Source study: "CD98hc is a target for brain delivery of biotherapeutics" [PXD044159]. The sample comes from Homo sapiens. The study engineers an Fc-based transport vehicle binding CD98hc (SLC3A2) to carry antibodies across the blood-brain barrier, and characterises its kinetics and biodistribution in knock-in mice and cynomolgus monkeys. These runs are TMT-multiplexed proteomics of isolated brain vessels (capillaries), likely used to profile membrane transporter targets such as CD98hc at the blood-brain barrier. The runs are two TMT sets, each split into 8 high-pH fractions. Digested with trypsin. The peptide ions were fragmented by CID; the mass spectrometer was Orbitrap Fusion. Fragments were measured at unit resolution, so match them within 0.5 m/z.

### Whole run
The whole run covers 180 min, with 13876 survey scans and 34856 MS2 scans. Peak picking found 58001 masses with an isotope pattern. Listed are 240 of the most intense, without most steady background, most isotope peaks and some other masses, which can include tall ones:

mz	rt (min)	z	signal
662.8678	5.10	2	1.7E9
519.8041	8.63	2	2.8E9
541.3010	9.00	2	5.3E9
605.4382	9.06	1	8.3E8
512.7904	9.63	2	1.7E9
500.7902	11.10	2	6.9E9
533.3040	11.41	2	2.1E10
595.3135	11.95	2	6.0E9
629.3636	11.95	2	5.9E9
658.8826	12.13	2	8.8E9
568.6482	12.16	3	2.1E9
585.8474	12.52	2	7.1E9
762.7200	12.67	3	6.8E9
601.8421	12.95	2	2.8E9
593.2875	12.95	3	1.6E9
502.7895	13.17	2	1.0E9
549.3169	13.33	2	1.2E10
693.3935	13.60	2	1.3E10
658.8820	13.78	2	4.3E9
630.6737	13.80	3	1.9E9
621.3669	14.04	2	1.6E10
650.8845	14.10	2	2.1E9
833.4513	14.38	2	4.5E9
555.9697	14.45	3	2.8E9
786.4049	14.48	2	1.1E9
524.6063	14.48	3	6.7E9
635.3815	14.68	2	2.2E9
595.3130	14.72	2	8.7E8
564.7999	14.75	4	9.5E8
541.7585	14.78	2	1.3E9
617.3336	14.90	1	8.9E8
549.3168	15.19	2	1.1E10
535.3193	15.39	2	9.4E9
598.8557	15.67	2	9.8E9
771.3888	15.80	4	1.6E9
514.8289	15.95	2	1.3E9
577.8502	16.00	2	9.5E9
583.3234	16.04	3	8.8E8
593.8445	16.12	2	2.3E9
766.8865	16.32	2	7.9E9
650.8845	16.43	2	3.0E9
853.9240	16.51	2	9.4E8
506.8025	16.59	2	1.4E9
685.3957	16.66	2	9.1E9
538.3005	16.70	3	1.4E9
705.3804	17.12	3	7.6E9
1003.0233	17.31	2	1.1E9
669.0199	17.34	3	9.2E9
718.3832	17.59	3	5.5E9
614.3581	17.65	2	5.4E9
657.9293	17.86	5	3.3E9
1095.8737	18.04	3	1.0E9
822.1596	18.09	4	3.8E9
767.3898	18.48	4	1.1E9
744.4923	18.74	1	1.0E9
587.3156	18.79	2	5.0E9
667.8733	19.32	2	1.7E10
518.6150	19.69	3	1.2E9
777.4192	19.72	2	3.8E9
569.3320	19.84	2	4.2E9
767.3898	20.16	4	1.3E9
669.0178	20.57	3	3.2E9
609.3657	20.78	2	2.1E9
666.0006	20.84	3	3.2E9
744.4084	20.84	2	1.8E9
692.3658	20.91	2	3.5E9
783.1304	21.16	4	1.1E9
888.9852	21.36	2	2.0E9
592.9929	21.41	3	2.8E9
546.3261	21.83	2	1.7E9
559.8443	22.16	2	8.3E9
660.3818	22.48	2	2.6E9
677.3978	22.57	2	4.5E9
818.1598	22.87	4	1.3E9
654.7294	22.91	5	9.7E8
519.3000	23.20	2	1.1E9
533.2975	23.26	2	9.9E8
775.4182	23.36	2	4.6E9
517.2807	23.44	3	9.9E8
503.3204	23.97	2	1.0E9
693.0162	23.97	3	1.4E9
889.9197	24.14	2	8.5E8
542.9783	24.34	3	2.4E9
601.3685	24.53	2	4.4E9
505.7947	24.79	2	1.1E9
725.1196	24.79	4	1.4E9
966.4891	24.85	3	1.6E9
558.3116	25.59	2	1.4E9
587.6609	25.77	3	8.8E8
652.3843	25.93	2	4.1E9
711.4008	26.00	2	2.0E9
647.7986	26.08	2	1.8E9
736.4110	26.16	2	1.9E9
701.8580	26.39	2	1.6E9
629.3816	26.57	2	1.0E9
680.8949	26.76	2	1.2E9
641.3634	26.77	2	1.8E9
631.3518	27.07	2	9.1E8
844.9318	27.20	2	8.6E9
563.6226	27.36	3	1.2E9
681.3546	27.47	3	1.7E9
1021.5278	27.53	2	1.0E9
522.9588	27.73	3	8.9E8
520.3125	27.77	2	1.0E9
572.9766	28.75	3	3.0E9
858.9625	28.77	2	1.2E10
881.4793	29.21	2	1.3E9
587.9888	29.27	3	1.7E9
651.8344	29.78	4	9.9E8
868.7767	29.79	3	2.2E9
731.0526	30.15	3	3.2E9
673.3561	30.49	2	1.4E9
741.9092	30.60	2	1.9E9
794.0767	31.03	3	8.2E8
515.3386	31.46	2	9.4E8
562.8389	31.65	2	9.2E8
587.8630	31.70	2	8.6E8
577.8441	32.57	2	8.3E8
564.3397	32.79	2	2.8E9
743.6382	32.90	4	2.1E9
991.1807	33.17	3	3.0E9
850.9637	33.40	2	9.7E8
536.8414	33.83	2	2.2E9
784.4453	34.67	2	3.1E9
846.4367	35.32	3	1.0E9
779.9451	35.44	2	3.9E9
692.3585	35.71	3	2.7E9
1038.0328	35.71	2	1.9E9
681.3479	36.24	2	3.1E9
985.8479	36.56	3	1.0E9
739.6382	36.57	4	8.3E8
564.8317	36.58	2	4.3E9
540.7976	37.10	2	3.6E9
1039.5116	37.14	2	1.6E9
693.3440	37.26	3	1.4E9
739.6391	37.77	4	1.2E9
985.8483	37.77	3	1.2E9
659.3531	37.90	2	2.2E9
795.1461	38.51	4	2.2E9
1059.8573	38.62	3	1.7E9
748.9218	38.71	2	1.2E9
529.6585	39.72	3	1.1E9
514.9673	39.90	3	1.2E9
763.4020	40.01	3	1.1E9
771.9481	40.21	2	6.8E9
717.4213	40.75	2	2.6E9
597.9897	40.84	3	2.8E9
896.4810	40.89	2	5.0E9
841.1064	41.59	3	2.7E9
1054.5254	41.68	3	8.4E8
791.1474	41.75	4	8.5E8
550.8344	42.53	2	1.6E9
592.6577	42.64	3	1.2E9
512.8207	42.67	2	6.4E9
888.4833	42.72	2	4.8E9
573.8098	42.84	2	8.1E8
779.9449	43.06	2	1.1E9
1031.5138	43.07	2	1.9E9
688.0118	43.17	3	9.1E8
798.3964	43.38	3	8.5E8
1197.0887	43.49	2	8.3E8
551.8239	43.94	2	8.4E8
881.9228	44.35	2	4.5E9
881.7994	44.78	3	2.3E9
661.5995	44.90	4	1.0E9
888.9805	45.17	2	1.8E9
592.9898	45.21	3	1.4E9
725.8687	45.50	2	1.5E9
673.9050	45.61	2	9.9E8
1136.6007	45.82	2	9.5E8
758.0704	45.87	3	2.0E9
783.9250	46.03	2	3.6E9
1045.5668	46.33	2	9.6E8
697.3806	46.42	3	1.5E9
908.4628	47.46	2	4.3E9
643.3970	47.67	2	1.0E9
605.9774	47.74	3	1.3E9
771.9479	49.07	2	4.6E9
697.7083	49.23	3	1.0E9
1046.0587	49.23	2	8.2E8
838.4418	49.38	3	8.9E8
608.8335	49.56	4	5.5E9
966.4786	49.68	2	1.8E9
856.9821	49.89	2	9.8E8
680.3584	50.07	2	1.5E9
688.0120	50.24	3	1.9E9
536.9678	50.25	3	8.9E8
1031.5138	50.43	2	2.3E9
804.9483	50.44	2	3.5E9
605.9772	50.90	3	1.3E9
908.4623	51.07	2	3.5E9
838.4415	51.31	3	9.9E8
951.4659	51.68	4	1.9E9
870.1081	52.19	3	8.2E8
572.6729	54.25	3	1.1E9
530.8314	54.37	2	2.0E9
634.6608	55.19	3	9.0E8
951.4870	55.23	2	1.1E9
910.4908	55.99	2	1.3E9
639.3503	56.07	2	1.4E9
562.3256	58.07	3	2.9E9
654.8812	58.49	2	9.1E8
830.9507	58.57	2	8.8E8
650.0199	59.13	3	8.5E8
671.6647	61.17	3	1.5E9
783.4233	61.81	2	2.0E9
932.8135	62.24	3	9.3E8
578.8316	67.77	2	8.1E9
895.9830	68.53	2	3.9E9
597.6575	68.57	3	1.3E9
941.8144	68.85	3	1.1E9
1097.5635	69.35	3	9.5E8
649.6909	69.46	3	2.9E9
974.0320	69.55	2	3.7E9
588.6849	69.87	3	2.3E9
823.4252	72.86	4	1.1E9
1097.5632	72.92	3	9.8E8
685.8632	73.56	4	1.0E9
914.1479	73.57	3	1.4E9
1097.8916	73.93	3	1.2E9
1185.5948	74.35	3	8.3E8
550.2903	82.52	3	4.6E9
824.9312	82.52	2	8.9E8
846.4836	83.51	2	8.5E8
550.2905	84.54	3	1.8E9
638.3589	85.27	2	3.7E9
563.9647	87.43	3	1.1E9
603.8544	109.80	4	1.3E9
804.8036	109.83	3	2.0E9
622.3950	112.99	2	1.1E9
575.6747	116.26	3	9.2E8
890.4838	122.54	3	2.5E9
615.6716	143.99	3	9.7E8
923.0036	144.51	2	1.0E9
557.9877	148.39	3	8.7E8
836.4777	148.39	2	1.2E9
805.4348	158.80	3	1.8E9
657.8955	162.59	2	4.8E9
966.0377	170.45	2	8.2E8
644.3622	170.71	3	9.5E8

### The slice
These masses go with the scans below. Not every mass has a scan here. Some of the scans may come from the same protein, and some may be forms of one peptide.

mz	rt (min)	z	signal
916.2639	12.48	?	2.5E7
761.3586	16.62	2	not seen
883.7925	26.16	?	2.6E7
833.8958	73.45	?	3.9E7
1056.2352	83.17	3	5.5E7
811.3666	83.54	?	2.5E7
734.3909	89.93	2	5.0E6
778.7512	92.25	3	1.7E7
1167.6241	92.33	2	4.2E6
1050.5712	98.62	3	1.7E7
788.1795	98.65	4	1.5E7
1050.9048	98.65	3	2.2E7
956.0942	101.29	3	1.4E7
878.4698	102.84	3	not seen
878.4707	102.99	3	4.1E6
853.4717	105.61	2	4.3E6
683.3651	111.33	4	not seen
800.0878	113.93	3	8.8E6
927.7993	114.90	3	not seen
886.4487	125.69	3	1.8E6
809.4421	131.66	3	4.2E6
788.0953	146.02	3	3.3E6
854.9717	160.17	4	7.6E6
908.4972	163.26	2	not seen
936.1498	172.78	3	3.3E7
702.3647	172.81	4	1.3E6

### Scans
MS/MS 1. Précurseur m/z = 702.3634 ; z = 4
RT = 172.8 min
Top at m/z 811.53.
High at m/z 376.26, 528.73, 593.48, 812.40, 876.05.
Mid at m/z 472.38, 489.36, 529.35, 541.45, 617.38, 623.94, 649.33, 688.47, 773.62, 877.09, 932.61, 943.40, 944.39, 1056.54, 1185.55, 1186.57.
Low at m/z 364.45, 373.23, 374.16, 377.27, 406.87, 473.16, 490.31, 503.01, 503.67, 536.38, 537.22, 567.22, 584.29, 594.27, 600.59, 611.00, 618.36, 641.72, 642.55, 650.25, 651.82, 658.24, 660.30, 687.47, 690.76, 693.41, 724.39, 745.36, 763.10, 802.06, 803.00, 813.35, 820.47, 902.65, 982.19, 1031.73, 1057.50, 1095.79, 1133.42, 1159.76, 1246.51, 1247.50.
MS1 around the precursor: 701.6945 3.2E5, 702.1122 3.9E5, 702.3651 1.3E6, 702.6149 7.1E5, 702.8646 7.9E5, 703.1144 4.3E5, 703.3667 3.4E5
Ranked matches: {"HGLEVIYMIEPIDEYC(cam)VQQLK(tmt)": 0.99}
Source protein: Heat shock protein HSP 90-alpha (HSP90AA1, P07900)
Annotation: 811.53 is y11++, 376.26 is y1, 593.48 is b10++, 528.73 is b9++, 876.05 is y12++, 943.40 is b8, 489.36 is y2, 1185.55 is b10 or y17++, 472.38 is b8++ or y2-NH3, 617.38 is y3, 932.61 is y13++, 944.39 is b8 M+1, 649.33 is b6, 1056.54 is b9, 745.36 is y4, 377.27 is y1 M+1, 536.38 is b5, 650.25 is b6 M+1, 373.23 is y4++, 1057.50 is b9 M+1, 820.47 is b14++, 490.31 is y2 M+1, 618.36 is y3 M+1

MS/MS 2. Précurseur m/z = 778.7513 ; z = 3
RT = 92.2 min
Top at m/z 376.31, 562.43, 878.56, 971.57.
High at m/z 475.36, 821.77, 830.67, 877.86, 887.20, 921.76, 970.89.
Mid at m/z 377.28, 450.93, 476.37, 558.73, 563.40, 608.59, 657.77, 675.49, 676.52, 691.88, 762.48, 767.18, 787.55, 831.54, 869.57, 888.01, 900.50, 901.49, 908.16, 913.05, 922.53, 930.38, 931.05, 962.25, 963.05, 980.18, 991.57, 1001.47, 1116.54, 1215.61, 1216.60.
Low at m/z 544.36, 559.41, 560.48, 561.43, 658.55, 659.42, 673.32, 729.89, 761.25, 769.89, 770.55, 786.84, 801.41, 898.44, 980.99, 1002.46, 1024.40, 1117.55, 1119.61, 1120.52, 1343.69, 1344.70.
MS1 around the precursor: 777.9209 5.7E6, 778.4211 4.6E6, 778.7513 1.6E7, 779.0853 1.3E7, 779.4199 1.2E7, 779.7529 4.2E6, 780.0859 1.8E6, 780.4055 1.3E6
Ranked matches: {"(tmt)-PSQMQVTDVQDNSISVK(tmt)": 0.99}
Source protein: Fibronectin (FN1, P02751)
Annotation: 376.31 is y1, 562.43 is y3, 830.67 is b13++, 877.86 is b14-H2O++, 887.20 is b14++, 921.76 is b15-H2O++, 475.36 is y2, 563.40 is y3 M+1, 675.49 is y4, 608.59 is b9++, 1215.61 is b9, 980.18 is b16++, 1216.60 is b9 M+1, 377.28 is y1 M+1, 900.50 is b6, 1116.54 is b8, 930.38 is b15++, 676.52 is y4 M+1, 1001.47 is b7, 762.48 is y5, 991.57 is y7, 476.37 is y2 M+1, 901.49 is b6 M+1, 558.73 is b8++, 801.41 is b5, 1119.61 is y8, 1002.46 is b7 M+1, 560.48 is y8++, 1117.55 is b8 M+1, 1343.69 is b10, 786.84 is b12++, 673.32 is b4, 1344.70 is b10 M+1, 1120.52 is y8 M+1, 544.36 is y3-H2O, 729.89 is b11++

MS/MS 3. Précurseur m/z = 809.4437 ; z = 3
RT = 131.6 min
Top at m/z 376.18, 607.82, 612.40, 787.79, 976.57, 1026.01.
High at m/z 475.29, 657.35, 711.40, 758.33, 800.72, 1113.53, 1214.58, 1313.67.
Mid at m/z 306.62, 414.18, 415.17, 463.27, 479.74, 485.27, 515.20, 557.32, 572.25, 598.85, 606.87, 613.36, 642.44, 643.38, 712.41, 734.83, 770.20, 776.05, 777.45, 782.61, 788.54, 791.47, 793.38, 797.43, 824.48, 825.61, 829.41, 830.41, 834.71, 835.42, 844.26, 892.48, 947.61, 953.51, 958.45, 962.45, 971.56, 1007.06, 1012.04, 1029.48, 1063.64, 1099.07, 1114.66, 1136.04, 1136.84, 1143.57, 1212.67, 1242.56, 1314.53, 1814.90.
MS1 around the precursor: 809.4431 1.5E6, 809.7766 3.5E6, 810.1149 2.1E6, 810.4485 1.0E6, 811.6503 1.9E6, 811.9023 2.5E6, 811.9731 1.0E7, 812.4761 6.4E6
Ranked matches: {"(tmt)-ALASADAEANAVC(cam)EIVHVK(tmt)": 0.99}
Source protein: Rho guanine nucleotide exchange factor TIAM1 (TIAM1, Q13009)
Annotation: 607.82 is b11++, 612.40 is y3, 1026.01 is b18++, 376.18 is y1, 976.57 is b17++, 475.29 is y2, 711.40 is y4, 1313.67 is b12, 1113.53 is y7, 758.33 is b6, 1214.58 is b11, 657.35 is b12++, 958.45 is b8, 1029.48 is b9, 953.51 is y6, 1212.67 is y8, 834.71 is y13++, 606.87 is y8++, 557.32 is y7++ or y13+++, 572.25 is b4 or b10++, 829.41 is b7, 734.83 is y11++, 1143.57 is b10, 892.48 is y14++, 485.27 is b3, 643.38 is b5, 479.74 is b8++, 712.41 is y4 M+1, 1114.66 is y7 M+1, 1063.64 is y18++, 515.20 is b9++, 1814.90 is b16, 598.85 is b11-H2O++, 971.56 is y16++, 962.45 is y16-H2O++, 824.48 is y5, 414.18 is b2, 642.44 is y9++, 613.36 is y3 M+1, 306.62 is y3++, 830.41 is b7 M+1, 1007.06 is y17++, 1314.53 is b12 M+1

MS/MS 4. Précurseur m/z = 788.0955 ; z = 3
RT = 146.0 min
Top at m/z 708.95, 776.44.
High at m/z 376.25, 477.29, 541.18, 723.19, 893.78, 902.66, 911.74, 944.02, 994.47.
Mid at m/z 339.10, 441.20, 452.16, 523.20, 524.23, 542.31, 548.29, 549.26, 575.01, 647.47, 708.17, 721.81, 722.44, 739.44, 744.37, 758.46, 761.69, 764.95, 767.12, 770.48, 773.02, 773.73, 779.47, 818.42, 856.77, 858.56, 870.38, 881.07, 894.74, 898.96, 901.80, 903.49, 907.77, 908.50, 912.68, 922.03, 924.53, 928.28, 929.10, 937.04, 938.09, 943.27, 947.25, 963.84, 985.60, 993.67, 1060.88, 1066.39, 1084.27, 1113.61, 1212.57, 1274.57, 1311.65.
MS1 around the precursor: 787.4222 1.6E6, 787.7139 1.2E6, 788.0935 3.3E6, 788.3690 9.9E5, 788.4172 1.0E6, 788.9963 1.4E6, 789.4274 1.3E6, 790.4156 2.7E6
Ranked matches: {"EINLAPDSSSVVVSGLM(ox)VATK(tmt)": 0.98}
Source protein: Fibronectin (FN1, P02751)
Annotation: 911.74 is y16++, 902.66 is y16-H2O++, 541.18 is b5, 994.47 is b20++ or y18-H2O++, 376.25 is y1, 477.29 is y2, 548.29 is y3, 947.25 is y17++, 938.09 is y17-H2O++, 523.20 is b5-H2O, 647.47 is y4 or b13-H2O++, 858.56 is b17++, 542.31 is b5 M+1, 452.16 is b4-H2O, 549.26 is y3 M+1, 1311.65 is b13, 898.96 is b18-H2O++, 339.10 is b3-H2O, 1113.61 is b11, 1212.57 is b12

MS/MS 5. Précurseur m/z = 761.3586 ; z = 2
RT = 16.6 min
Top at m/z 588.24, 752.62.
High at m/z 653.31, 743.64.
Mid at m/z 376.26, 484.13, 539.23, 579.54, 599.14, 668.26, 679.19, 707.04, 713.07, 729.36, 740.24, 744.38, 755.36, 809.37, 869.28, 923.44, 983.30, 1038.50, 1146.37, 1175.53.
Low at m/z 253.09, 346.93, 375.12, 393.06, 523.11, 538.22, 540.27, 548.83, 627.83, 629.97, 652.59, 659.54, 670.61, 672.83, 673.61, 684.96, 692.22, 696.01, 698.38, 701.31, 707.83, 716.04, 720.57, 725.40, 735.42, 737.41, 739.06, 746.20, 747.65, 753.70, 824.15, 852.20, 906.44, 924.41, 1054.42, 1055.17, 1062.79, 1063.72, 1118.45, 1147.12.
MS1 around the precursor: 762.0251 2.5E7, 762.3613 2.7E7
Ranked matches: {"WC(cam)HDNGVNYK(tmt)": 0.99}
Source protein: Fibronectin (FN1, P02751)
Annotation: 588.24 is y8++, 752.62 is precursor-H2O++, 653.31 is y3, 923.44 is y6, 1038.50 is y7, 1175.53 is y8, 869.28 is b7, 668.26 is y9++, 809.37 is y5, 599.14 is b4, 539.23 is y2, 376.26 is y1, 713.07 is b5, 1146.37 is b9, 983.30 is b8, 484.13 is b3, 906.44 is y6-NH3, 924.41 is y6 M+1, 735.42 is y4-NH3, 346.93 is b2, 540.27 is y2 M+1, 852.20 is b7-NH3

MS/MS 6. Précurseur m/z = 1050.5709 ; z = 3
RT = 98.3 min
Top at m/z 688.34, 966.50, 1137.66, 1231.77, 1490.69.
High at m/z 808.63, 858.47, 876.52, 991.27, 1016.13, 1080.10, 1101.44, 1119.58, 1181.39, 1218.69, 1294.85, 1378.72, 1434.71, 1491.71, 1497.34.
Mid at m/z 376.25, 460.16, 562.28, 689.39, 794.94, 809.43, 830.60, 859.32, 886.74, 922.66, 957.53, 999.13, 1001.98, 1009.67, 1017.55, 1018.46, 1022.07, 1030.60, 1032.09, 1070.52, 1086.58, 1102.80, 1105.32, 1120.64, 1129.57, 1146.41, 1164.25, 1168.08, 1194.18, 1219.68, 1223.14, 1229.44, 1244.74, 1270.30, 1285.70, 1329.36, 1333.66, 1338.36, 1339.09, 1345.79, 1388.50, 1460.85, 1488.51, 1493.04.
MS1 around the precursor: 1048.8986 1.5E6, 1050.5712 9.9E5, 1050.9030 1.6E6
Compared with scan 2, the neutral mass is about 815.46 Da heavier. Recurring here: scan 2's y1, y3 and y8. Shifted by that mass, divided by the ion's charge: that scan's b8++ to 966.50 (b13++ here), b9++ to 1016.13 (b14++ here), b11++ to 1137.66 (b16++ here), b14++ to 1294.85 (b19++ here), b15++ to 1338.36 (b20++ here).
Ranked matches: {"(tmt)-TEIDK(tmt)PSQMQVTDVQDNSISVK(tmt)": 0.99}
Source protein: Fibronectin (FN1, P02751)
Annotation: 966.50 is b13++, 1231.77 is y18++, 1137.66 is b16++, 688.34 is b4, 1016.13 is b14++, 1218.69 is y9, 876.52 is y6, 858.47 is b11++ or y6-H2O, 1434.71 is y11, 1294.85 is b19++, 1119.58 is y8, 1080.10 is b15++, 1378.72 is b21-H2O++, 562.28 is y3, 376.25 is y1, 1285.70 is b19-H2O++, 1345.79 is y20++, 1329.36 is b20-H2O++, 1017.55 is a5, 1219.68 is y9 M+1, 1333.66 is y10, 957.53 is b13-H2O++, 460.16 is b2, 1120.64 is y8 M+1, 689.39 is b4 M+1, 1338.36 is b20++

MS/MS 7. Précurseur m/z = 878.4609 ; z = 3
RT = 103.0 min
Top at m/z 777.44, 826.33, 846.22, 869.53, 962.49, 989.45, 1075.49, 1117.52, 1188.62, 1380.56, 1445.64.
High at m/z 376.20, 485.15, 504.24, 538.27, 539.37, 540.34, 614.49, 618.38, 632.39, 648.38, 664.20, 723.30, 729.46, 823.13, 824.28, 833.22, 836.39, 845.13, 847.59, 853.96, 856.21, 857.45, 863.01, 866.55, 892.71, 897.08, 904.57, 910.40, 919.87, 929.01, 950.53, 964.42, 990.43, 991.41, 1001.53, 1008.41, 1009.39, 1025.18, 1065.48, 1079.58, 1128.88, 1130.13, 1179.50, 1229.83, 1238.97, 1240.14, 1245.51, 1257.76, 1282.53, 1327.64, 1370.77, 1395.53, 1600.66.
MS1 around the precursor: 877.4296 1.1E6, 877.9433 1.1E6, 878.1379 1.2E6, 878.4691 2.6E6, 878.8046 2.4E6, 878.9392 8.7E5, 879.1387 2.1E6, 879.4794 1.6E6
Ranked matches: {"(tmt)-GVVYEGQLISIQQYGHQEVTR": 0.90}
Source protein: Fibronectin (FN1, P02751)
Annotation: 962.49 is b7, 1075.49 is b8, 826.33 is y7, 1188.62 is b9, 777.44 is b5, 1117.52 is y9, 989.45 is y8, 1445.64 is y12, 1245.51 is y10, 1179.50 is b19++, 990.43 is y8 M+1, 1130.13 is b18++, 723.30 is y12++, 485.15 is b3, 919.87 is y16-H2O++, 823.13 is b13++, 1370.77 is b11-H2O, 1065.48 is b17++, 904.57 is b14++, 504.24 is y4, 929.01 is y16++, 648.38 is b4, 632.39 is y5, 836.39 is y14++, 1001.53 is b16++

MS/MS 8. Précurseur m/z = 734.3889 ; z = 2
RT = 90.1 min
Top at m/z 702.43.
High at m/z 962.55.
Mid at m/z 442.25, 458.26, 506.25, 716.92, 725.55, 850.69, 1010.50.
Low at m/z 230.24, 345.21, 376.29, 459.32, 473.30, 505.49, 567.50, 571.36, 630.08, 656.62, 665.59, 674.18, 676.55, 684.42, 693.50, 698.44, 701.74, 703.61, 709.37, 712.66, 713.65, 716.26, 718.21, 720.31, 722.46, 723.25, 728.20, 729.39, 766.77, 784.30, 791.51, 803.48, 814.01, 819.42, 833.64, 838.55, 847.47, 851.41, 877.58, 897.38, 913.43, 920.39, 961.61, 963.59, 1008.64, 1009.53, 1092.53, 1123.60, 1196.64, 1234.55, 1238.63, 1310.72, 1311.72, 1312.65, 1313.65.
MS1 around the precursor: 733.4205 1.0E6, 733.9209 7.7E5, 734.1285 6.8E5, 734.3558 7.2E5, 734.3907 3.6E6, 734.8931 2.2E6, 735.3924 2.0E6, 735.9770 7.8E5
Ranked matches: {"(tmt)-DLLIYDSM(ox)PR": 0.99}
Source protein: Beta-1-syntrophin (SNTB1, Q13884)
Annotation: 962.55 is b6, 506.25 is y4, 725.55 is precursor-H2O++, 1010.50 is y8, 458.26 is b2, 571.36 is b3, 684.42 is b4, 345.21 is b1, 784.30 is y6, 459.32 is b2 M+1, 847.47 is b5, 897.38 is y7, 963.59 is b6 M+1

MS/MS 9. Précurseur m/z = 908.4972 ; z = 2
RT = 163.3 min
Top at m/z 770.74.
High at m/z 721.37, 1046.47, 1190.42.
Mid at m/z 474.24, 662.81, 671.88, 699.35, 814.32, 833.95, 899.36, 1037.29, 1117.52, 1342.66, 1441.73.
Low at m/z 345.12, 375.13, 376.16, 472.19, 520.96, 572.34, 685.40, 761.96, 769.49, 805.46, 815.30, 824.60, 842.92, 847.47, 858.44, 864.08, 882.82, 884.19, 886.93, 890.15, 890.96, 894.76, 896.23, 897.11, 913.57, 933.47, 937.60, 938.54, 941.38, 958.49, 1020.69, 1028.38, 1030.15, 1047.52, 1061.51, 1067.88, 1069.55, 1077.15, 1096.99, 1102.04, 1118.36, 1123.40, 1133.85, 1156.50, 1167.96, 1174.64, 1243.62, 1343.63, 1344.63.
Ranked matches: {"(tmt)-EINLAPDSSSVVVSGL": 0.99}
Source protein: Fibronectin (FN1, P02751)
Annotation: 1046.47 is y11, 1342.66 is b11, 1441.73 is b12, 699.35 is b4, 1117.52 is y12, 899.36 is precursor-H2O++, 474.24 is y5, 1243.62 is b10, 1047.52 is y11 M+1, 375.13 is y4, 1344.63 is y14, 1028.38 is y11-H2O, 1156.50 is b9, 472.19 is b2, 1343.63 is b11 M+1, 1069.55 is b8, 1118.36 is y12 M+1

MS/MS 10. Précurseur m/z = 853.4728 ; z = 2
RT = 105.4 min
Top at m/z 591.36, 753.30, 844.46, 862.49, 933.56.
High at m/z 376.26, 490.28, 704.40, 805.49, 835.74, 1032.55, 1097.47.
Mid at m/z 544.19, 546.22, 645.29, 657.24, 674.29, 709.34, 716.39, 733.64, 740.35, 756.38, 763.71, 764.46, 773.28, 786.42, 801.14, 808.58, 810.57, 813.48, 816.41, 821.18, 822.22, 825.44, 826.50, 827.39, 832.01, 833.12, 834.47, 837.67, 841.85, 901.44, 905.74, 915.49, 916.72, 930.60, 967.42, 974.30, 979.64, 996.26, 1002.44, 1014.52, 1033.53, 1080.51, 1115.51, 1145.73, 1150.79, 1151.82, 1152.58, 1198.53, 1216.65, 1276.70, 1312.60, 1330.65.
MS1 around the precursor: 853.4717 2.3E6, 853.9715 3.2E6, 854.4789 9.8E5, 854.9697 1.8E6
Ranked matches: {"QSDVMIVAGTLTNK(tmt)": 0.99}
Source protein: NADH dehydrogenase [ubiquinone] iron-sulfur protein 7, mitochondrial (NDUFS7, O75251)
Annotation: 862.49 is y6, 933.56 is y7, 591.36 is y3, 1032.55 is y8, 1097.47 is b11-H2O, 805.49 is y5, 704.40 is y4, 376.26 is y1, 490.28 is y2, 1145.73 is y9, 773.28 is b7, 1002.44 is b10, 1276.70 is y10, 1216.65 is b12, 674.29 is b6, 756.38 is b7-NH3, 915.49 is y7-H2O, 657.24 is b6-NH3, 1330.65 is b13, 816.41 is a8, 901.44 is b9, 1312.60 is b13-H2O, 1115.51 is b11, 1198.53 is b12-H2O, 544.19 is b5-NH3, 1033.53 is y8 M+1

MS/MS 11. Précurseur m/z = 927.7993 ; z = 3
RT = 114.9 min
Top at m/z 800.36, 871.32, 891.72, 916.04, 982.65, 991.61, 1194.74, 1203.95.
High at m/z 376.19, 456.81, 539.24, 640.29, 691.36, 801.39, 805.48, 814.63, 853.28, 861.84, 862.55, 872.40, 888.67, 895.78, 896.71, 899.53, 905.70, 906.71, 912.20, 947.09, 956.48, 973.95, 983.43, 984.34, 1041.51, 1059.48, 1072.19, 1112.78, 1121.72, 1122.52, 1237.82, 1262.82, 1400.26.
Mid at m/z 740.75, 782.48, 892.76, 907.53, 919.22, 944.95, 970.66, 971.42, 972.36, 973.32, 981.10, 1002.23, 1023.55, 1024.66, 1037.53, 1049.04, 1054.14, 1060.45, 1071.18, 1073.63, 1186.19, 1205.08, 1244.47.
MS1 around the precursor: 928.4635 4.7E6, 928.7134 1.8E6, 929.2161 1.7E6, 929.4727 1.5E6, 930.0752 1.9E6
Ranked matches: {"SIVQGC(cam)HNSAELIAEISTAC(cam)TYK(tmt)": 0.99}
Source protein: Beta-1-syntrophin (SNTB1, Q13884)
Annotation: 1203.95 is b22++, 982.65 is b19-H2O++, 800.36 is y4, 991.61 is b19++, 871.32 is y5, 905.70 is b17++, 1122.52 is b21++, 376.19 is y1, 805.48 is b15++, 539.24 is y2, 861.84 is b16++, 947.09 is b18-H2O++, 1059.48 is y7, 640.29 is y3, 872.40 is y5 M+1, 801.39 is y4 M+1, 1041.51 is y7-H2O, 972.36 is y6, 1060.45 is y7 M+1, 740.75 is b14++

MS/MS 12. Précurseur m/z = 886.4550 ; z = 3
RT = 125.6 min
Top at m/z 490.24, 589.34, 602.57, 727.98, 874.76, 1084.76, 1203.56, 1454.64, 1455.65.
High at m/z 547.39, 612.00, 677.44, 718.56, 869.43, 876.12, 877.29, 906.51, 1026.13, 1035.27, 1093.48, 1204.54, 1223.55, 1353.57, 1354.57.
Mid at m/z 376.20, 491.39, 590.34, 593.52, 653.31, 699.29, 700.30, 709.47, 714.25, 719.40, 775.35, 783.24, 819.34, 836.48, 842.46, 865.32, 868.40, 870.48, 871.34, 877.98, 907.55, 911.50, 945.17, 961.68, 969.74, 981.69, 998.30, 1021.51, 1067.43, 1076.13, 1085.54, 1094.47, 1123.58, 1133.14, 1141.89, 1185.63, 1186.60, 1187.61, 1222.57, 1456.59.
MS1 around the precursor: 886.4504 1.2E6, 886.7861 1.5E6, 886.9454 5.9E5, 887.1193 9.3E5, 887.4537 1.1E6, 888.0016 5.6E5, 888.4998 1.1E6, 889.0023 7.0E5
Ranked matches: {"(tmt)-GLFSSDSGIEMTPAESTEVNK(tmt)": 0.99}
Source protein: Reticulon-1 (RTN1, Q16799)
Annotation: 727.98 is b12++, 1454.64 is b12, 1203.56 is y9, 490.24 is y2, 1455.65 is b12 M+1, 602.57 is y9++ or b10-H2O++, 1084.76 is b19++, 589.34 is y3, 1026.13 is b18-H2O++, 1204.54 is y9 M+1, 718.56 is y11++ or y4, 547.39 is b3 or b9++, 1353.57 is b11, 906.51 is y6, 612.00 is b10++, 1093.48 is b9, 677.44 is b11++, 1354.57 is b11 M+1, 1222.57 is b10, 868.40 is y14++, 376.20 is y1, 1094.47 is b9 M+1, 819.34 is y5, 653.31 is y10++, 491.39 is y2 M+1, 836.48 is b6, 590.34 is y3 M+1, 709.47 is y11-H2O++, 911.50 is y15++, 907.55 is y6 M+1

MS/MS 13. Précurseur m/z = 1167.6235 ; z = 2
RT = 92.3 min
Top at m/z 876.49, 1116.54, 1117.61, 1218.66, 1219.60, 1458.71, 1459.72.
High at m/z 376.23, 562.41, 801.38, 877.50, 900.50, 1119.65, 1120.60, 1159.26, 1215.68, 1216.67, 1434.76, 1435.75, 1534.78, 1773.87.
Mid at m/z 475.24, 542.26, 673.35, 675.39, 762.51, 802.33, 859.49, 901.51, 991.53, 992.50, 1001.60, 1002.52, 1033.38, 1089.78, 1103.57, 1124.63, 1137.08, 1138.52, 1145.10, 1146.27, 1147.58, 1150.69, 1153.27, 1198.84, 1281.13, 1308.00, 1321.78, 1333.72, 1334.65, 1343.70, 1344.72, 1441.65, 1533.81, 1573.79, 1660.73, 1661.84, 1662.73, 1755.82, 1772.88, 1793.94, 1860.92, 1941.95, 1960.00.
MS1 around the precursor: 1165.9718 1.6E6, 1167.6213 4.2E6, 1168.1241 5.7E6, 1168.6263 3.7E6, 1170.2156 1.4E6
The same neutral mass as scan 2, at another charge and at about the same time. The peaks in common include scan 2's b10, y1, y2, y3, y4, y5, y7 and y8.
Ranked matches: {"(tmt)-PSQMQVTDVQDNSISVK(tmt)": 0.99}
Source protein: Fibronectin (FN1, P02751)
Annotation: 1116.54 is b8, 876.49 is y6, 1458.71 is b11, 1218.66 is y9, 562.41 is y3, 877.50 is y6 M+1, 1215.68 is b9, 1434.76 is y11, 1435.75 is y11 M+1, 801.38 is b5, 900.50 is b6, 376.23 is y1, 1119.65 is y8, 1755.82 is b14-NH3, 673.35 is b4, 991.53 is y7, 802.33 is b5 M+1, 901.51 is b6 M+1, 1941.95 is b16-NH3, 1333.72 is y10, 1001.60 is b7, 1343.70 is b10, 992.50 is y7 M+1, 1533.81 is y12, 762.51 is y5, 542.26 is b3, 1002.52 is b7 M+1, 1661.84 is y13, 1772.88 is b14, 475.24 is y2, 1662.73 is y13 M+1, 675.39 is y4, 1441.65 is b11-NH3, 859.49 is y6-NH3

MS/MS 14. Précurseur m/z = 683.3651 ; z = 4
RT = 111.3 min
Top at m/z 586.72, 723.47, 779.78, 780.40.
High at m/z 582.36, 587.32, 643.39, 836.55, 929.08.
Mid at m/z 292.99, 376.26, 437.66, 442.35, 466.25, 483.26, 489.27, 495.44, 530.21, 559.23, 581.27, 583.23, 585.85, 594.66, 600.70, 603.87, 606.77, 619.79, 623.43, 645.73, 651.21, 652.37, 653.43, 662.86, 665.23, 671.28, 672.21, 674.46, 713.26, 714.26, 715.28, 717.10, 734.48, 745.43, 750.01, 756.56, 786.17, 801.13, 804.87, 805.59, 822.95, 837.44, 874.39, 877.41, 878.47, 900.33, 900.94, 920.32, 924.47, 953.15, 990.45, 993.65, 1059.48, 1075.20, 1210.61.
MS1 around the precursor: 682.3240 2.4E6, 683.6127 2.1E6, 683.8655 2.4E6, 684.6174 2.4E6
Compared with scan 7, this peptide measures about 97.07 Da heavier. The peaks in common include scan 7's y12++, y14++ and y16++. Moved by the same mass, divided by the ion's charge: scan 7's b3 to 582.36 (b4 here), b4 to 745.43 (b5 here), b5 to 874.39 (b6 here), b7 to 1059.48 (b8 here), b14++ to 953.15 (b15++ here).
Ranked matches: {"(tmt)-PGVVYEGQLISIQQYGHQEVTR": 0.99}
Source protein: Fibronectin (FN1, P02751)
Annotation: 779.78 is y13++, 723.47 is y12++, 586.72 is b9++, 836.55 is y14++, 643.39 is b10++, 929.08 is y16++, 582.36 is b4, 717.10 is y18+++, 1059.48 is b8, 623.43 is y10++, 745.43 is b5, 466.25 is b7++ or b3-NH3, 734.48 is b12-H2O++, 619.79 is y16+++, 483.26 is b3, 874.39 is b6, 993.65 is y17++, 559.23 is y9++, 1075.20 is y18++, 495.44 is y8++, 953.15 is b15++, 583.23 is b4 M+1

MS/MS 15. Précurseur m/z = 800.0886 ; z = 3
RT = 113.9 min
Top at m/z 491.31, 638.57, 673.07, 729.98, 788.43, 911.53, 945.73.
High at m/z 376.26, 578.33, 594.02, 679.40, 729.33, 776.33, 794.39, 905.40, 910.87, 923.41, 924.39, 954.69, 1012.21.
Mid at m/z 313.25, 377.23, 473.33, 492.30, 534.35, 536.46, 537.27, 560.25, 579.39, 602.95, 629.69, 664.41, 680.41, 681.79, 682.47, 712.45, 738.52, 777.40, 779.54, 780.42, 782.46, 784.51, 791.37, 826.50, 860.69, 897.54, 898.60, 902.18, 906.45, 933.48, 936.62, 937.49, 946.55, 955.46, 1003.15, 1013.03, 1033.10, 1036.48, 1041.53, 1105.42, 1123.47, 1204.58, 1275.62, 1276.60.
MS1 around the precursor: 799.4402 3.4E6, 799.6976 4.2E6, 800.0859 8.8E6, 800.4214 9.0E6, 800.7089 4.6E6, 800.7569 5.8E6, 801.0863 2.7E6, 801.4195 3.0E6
Ranked matches: {"(tmt)-LGAGALNAGSYASLEDTSDK(tmt)": 0.99}
Source protein: CLIP-associating protein 2 (CLASP2, O75122)
Annotation: 945.73 is b18-H2O++, 491.31 is y2, 638.57 is b12++, 673.07 is b13-H2O++, 376.26 is y1, 923.41 is y6, 594.02 is b11-H2O++, 910.87 is b17++, 578.33 is y3, 729.33 is b14-H2O++, 1012.21 is b19++, 954.69 is b18++ or b9, 679.40 is y4, 905.40 is y6-H2O, 794.39 is y5, 924.39 is y6 M+1, 712.45 is b6, 579.39 is y3 M+1, 1275.62 is b12, 897.54 is b8, 681.79 is b13++, 1123.47 is y8, 602.95 is b11++, 1003.15 is b19-H2O++, 1276.60 is b12 M+1, 738.52 is b14++, 492.30 is y2 M+1, 1041.53 is b10, 902.18 is b17-H2O++, 826.50 is b7, 860.69 is b16++, 1204.58 is b11, 898.60 is b8 M+1, 473.33 is y2-H2O, 680.41 is y4 M+1, 1036.48 is y7, 377.23 is y1 M+1, 560.25 is y3-H2O, 1105.42 is y8-H2O

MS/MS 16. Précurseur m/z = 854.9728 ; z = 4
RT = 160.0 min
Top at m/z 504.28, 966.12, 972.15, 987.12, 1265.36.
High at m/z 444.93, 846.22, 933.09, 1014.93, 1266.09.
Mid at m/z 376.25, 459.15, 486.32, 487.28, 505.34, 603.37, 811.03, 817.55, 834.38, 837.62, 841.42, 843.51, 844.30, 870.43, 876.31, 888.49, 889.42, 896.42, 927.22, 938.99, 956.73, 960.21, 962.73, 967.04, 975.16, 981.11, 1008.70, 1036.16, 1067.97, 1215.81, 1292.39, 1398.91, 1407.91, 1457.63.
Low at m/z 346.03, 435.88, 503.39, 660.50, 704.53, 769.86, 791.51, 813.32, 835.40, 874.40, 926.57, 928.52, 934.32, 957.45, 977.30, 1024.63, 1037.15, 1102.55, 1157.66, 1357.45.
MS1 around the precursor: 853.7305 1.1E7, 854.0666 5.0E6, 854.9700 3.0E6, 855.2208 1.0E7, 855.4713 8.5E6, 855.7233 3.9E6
Ranked matches: {"TDELPQLVTLPHPNLHGPEILDVPSTVQK(tmt)": 0.99}
Source protein: Fibronectin (FN1, P02751)
Annotation: 1265.36 is b23++, 972.15 is b27+++ or b18-NH3++, 987.12 is y25+++, 504.28 is y2, 1014.93 is b28+++, 444.93 is y6++, 888.49 is y6, 1036.16 is b19-H2O++, 505.34 is y2 M+1, 376.25 is y1, 487.28 is y2-NH3, 811.03 is b22+++, 459.15 is b4, 938.99 is b26+++, 603.37 is y3, 1215.81 is b22++ or y9, 1067.97 is y27+++, 841.42 is y21+++, 889.42 is y6 M+1, 896.42 is b8, 1407.91 is b26++, 486.32 is y2-H2O, 791.51 is y5, 704.53 is y4, 346.03 is b3, 1102.55 is y8

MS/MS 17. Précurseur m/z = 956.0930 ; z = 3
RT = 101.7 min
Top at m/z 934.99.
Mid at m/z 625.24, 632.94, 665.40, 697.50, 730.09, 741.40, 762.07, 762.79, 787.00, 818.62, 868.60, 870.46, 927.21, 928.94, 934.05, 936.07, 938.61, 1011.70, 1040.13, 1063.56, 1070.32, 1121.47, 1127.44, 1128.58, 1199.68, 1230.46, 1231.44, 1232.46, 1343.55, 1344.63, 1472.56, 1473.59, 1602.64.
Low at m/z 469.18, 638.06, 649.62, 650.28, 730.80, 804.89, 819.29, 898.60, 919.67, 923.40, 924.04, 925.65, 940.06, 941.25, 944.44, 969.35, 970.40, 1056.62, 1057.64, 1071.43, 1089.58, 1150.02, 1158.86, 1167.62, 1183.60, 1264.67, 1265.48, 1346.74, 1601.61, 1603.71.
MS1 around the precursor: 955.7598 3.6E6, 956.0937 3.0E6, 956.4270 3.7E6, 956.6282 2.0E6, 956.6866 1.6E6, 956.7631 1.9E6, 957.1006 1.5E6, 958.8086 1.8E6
Ranked matches: {"(tmt)-FGFC(cam)PM(ox)AAHEEIC(cam)TTN(deam)EGVMYR": 0.55, "(tmt)-FGFC(cam)P(ox)MAAHEEIC(cam)TTN(deam)EGVMYR": 0.20}
The site of the modification is ambiguous.
Source protein: Fibronectin (FN1, P02751), if the peptide is right
Annotation for the first candidate: 762.07 is b11++, 1231.44 is y10, 1121.47 is b17++, 818.62 is b12++, 1232.46 is y10 M+1, 870.46 is y14++, 625.24 is y5, 1473.59 is y12, 1063.56 is y18++, 1344.63 is y11, 741.40 is b4, 1199.68 is b19++, 1127.44 is b8, 1602.64 is y13, 1346.74 is b21++, 1603.71 is y13 M+1, 1264.67 is b9, 1150.02 is b18++, 898.60 is b13++, 469.18 is y3

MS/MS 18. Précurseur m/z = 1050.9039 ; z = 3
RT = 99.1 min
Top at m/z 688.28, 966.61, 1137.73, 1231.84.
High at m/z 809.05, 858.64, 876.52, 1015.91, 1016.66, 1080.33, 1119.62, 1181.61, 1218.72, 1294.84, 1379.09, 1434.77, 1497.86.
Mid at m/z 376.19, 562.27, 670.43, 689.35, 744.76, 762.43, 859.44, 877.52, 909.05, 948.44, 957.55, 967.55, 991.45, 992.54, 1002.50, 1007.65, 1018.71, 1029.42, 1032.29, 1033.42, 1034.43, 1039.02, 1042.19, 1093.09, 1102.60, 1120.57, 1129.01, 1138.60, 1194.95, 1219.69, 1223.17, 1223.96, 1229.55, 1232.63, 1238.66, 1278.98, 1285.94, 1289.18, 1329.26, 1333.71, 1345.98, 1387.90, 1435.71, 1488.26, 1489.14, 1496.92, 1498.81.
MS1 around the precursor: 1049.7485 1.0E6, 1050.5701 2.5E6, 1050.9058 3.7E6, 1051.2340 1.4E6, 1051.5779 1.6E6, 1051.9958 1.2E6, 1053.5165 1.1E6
Ranked matches: {"(tmt)-TEIDK(tmt)PSQMQVTDVQDNSISVK(tmt) via the M+1 peak": 0.90}
Source protein: Fibronectin (FN1, P02751)
Annotation: 966.61 is b13++, 1231.84 is y18++, 688.28 is b4, 1137.73 is b16++, 809.05 is b10++, 858.64 is b11++, 1218.72 is y9, 876.52 is y6, 1119.62 is y8, 1015.91 is b14++, 1080.33 is b15++, 1434.77 is y11, 1294.84 is b19++, 991.45 is y7, 1219.69 is y9 M+1, 689.35 is b4 M+1, 1387.90 is b21++, 909.05 is b12++, 562.27 is y3, 1333.71 is y10, 1329.26 is b20-H2O++, 376.19 is y1, 877.52 is y6 M+1, 1289.18 is y19++, 1435.71 is y11 M+1, 1345.98 is y20++, 762.43 is y5, 957.55 is b13-H2O++, 1120.57 is y8 M+1, 992.54 is y7 M+1, 1102.60 is y8-NH3, 670.43 is b4-H2O or b8-H2O++

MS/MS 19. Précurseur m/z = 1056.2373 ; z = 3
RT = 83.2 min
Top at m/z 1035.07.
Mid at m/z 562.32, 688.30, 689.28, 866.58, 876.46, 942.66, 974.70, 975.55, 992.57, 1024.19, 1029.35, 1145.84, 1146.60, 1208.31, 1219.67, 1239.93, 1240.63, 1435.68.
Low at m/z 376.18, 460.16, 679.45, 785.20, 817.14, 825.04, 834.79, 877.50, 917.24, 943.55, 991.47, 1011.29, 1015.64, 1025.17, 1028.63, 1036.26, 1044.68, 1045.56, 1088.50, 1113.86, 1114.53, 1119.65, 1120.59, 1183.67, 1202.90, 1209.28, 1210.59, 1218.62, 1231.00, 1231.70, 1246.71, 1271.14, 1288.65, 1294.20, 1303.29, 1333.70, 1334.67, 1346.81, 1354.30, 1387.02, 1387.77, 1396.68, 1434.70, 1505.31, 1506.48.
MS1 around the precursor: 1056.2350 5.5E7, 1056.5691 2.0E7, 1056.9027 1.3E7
Ranked matches: {"(tmt)-TEIDK(tmt)PSQM(ox)QVTDVQ(deam)DNSISVK(tmt)": 0.40, "(tmt)-TEIDK(tmt)PSQM(ox)QVTDVQDN(deam)SISVK(tmt)": 0.30, "(tmt)-TEIDK(tmt)PSQM(ox)QVTDVQDNSISVK(tmt) via the M+1 peak": 0.15}
Source protein: Fibronectin (FN1, P02751), if the peptide is right
Annotation for the first candidate: 688.30 is b4, 1239.93 is y18++, 974.70 is b13++, 1145.84 is b16++, 689.28 is b4 M+1, 876.46 is y6, 1219.67 is y9, 866.58 is b11++, 562.32 is y3, 1435.68 is y11, 1088.50 is b15++, 877.50 is y6 M+1, 1303.29 is b19++, 1028.63 is b5-NH3, 376.18 is y1, 991.47 is y7, 1246.71 is b18++, 1354.30 is y20++, 1045.56 is b5, 460.16 is b2, 1346.81 is b20++

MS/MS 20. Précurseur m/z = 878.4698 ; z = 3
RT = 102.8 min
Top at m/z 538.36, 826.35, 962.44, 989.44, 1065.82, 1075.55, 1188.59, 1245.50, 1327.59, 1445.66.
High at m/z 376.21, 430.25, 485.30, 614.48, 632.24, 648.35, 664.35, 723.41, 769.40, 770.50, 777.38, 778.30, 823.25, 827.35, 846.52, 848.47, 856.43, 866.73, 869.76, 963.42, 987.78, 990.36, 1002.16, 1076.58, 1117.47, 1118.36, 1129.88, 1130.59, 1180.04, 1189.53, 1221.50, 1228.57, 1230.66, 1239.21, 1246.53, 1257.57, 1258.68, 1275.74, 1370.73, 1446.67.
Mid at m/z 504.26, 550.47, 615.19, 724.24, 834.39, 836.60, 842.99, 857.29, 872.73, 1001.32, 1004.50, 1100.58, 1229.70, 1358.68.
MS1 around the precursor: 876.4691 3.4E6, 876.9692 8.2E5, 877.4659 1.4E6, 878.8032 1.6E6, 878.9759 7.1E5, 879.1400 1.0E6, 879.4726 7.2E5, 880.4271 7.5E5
Same precursor as scan 7 and at about the same time. Recurring here: scan 7's y5, y7, y8, y9, y10, y12, y12++ and y14++.
Ranked matches: {"(tmt)-GVVYEGQLISIQQYGHQEVTR": 0.99}
Source protein: Fibronectin (FN1, P02751)
Annotation: 962.44 is b7, 826.35 is y7, 1065.82 is b17++, 1075.55 is b8, 1245.50 is y10, 989.44 is y8, 1188.59 is b9, 1445.66 is y12, 963.42 is b7 M+1, 1117.47 is y9, 723.41 is y12++, 1246.53 is y10 M+1, 1446.67 is y12 M+1, 1180.04 is b19++, 1189.53 is b9 M+1, 485.30 is b3, 777.38 is b5, 1076.58 is b8 M+1, 648.35 is b4, 1129.88 is b18++, 1118.36 is y9 M+1, 769.40 is y6, 632.24 is y5, 827.35 is y7 M+1, 990.36 is y8 M+1, 1370.73 is b11-H2O, 823.25 is b13++, 1275.74 is b10, 1358.68 is y11, 1001.32 is b16++, 615.19 is y5-NH3 or y10-NH3++, 836.60 is y14++, 834.39 is b6, 504.26 is y4, 872.73 is precursor-H2O+++

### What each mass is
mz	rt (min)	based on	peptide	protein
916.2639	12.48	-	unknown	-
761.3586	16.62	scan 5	WC(cam)HDNGVNYK(tmt)	FN1
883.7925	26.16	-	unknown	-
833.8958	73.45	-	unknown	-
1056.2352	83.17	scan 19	(tmt)-TEIDK(tmt)PSQM(ox)QVTDVQ(deam)DNSISVK(tmt) (only a guess)	FN1, if the peptide is right
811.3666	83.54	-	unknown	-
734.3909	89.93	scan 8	(tmt)-DLLIYDSM(ox)PR	SNTB1
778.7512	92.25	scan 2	(tmt)-PSQMQVTDVQDNSISVK(tmt)	FN1
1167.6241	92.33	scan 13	(tmt)-PSQMQVTDVQDNSISVK(tmt)	FN1
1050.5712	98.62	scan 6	(tmt)-TEIDK(tmt)PSQMQVTDVQDNSISVK(tmt)	FN1
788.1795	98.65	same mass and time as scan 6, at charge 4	(tmt)-TEIDK(tmt)PSQMQVTDVQDNSISVK(tmt)	FN1
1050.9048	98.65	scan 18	(tmt)-TEIDK(tmt)PSQMQVTDVQDNSISVK(tmt) via the M+1 peak	FN1
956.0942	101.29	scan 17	(tmt)-FGFC(cam)PM(ox)AAHEEIC(cam)TTN(deam)EGVMYR (uncertain)	FN1, if the peptide is right
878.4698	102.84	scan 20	(tmt)-GVVYEGQLISIQQYGHQEVTR	FN1
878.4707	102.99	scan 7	(tmt)-GVVYEGQLISIQQYGHQEVTR	FN1
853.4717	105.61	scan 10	QSDVMIVAGTLTNK(tmt)	NDUFS7
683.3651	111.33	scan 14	(tmt)-PGVVYEGQLISIQQYGHQEVTR	FN1
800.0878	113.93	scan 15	(tmt)-LGAGALNAGSYASLEDTSDK(tmt)	CLASP2
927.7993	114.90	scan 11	SIVQGC(cam)HNSAELIAEISTAC(cam)TYK(tmt)	SNTB1
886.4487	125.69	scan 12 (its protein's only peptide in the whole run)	(tmt)-GLFSSDSGIEMTPAESTEVNK(tmt)	RTN1 (rests on one peptide)
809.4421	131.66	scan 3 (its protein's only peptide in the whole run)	(tmt)-ALASADAEANAVC(cam)EIVHVK(tmt)	TIAM1 (rests on one peptide)
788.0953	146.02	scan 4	EINLAPDSSSVVVSGLM(ox)VATK(tmt)	FN1
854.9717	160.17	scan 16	TDELPQLVTLPHPNLHGPEILDVPSTVQK(tmt)	FN1
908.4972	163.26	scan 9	(tmt)-EINLAPDSSSVVVSGL	FN1
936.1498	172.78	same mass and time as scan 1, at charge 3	HGLEVIYMIEPIDEYC(cam)VQQLK(tmt)	HSP90AA1
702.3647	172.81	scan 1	HGLEVIYMIEPIDEYC(cam)VQQLK(tmt)	HSP90AA1

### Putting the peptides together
- Scans 2, 4, 5, 6, 7, 9, 13, 14, 16, 18 and 20: 8 peptides of Fibronectin (FN1, P02751). These scans cover residues 673-694, 1631-1652, 1858-1878, 2082-2110 and 2341-2350 of its 2477 residues. Scans 17 and 19 may belong here too.
- Scans 8 and 11: 2 peptides of Beta-1-syntrophin (SNTB1, Q13884). These scans cover residues 352-361 and 427-449 of its 538 residues.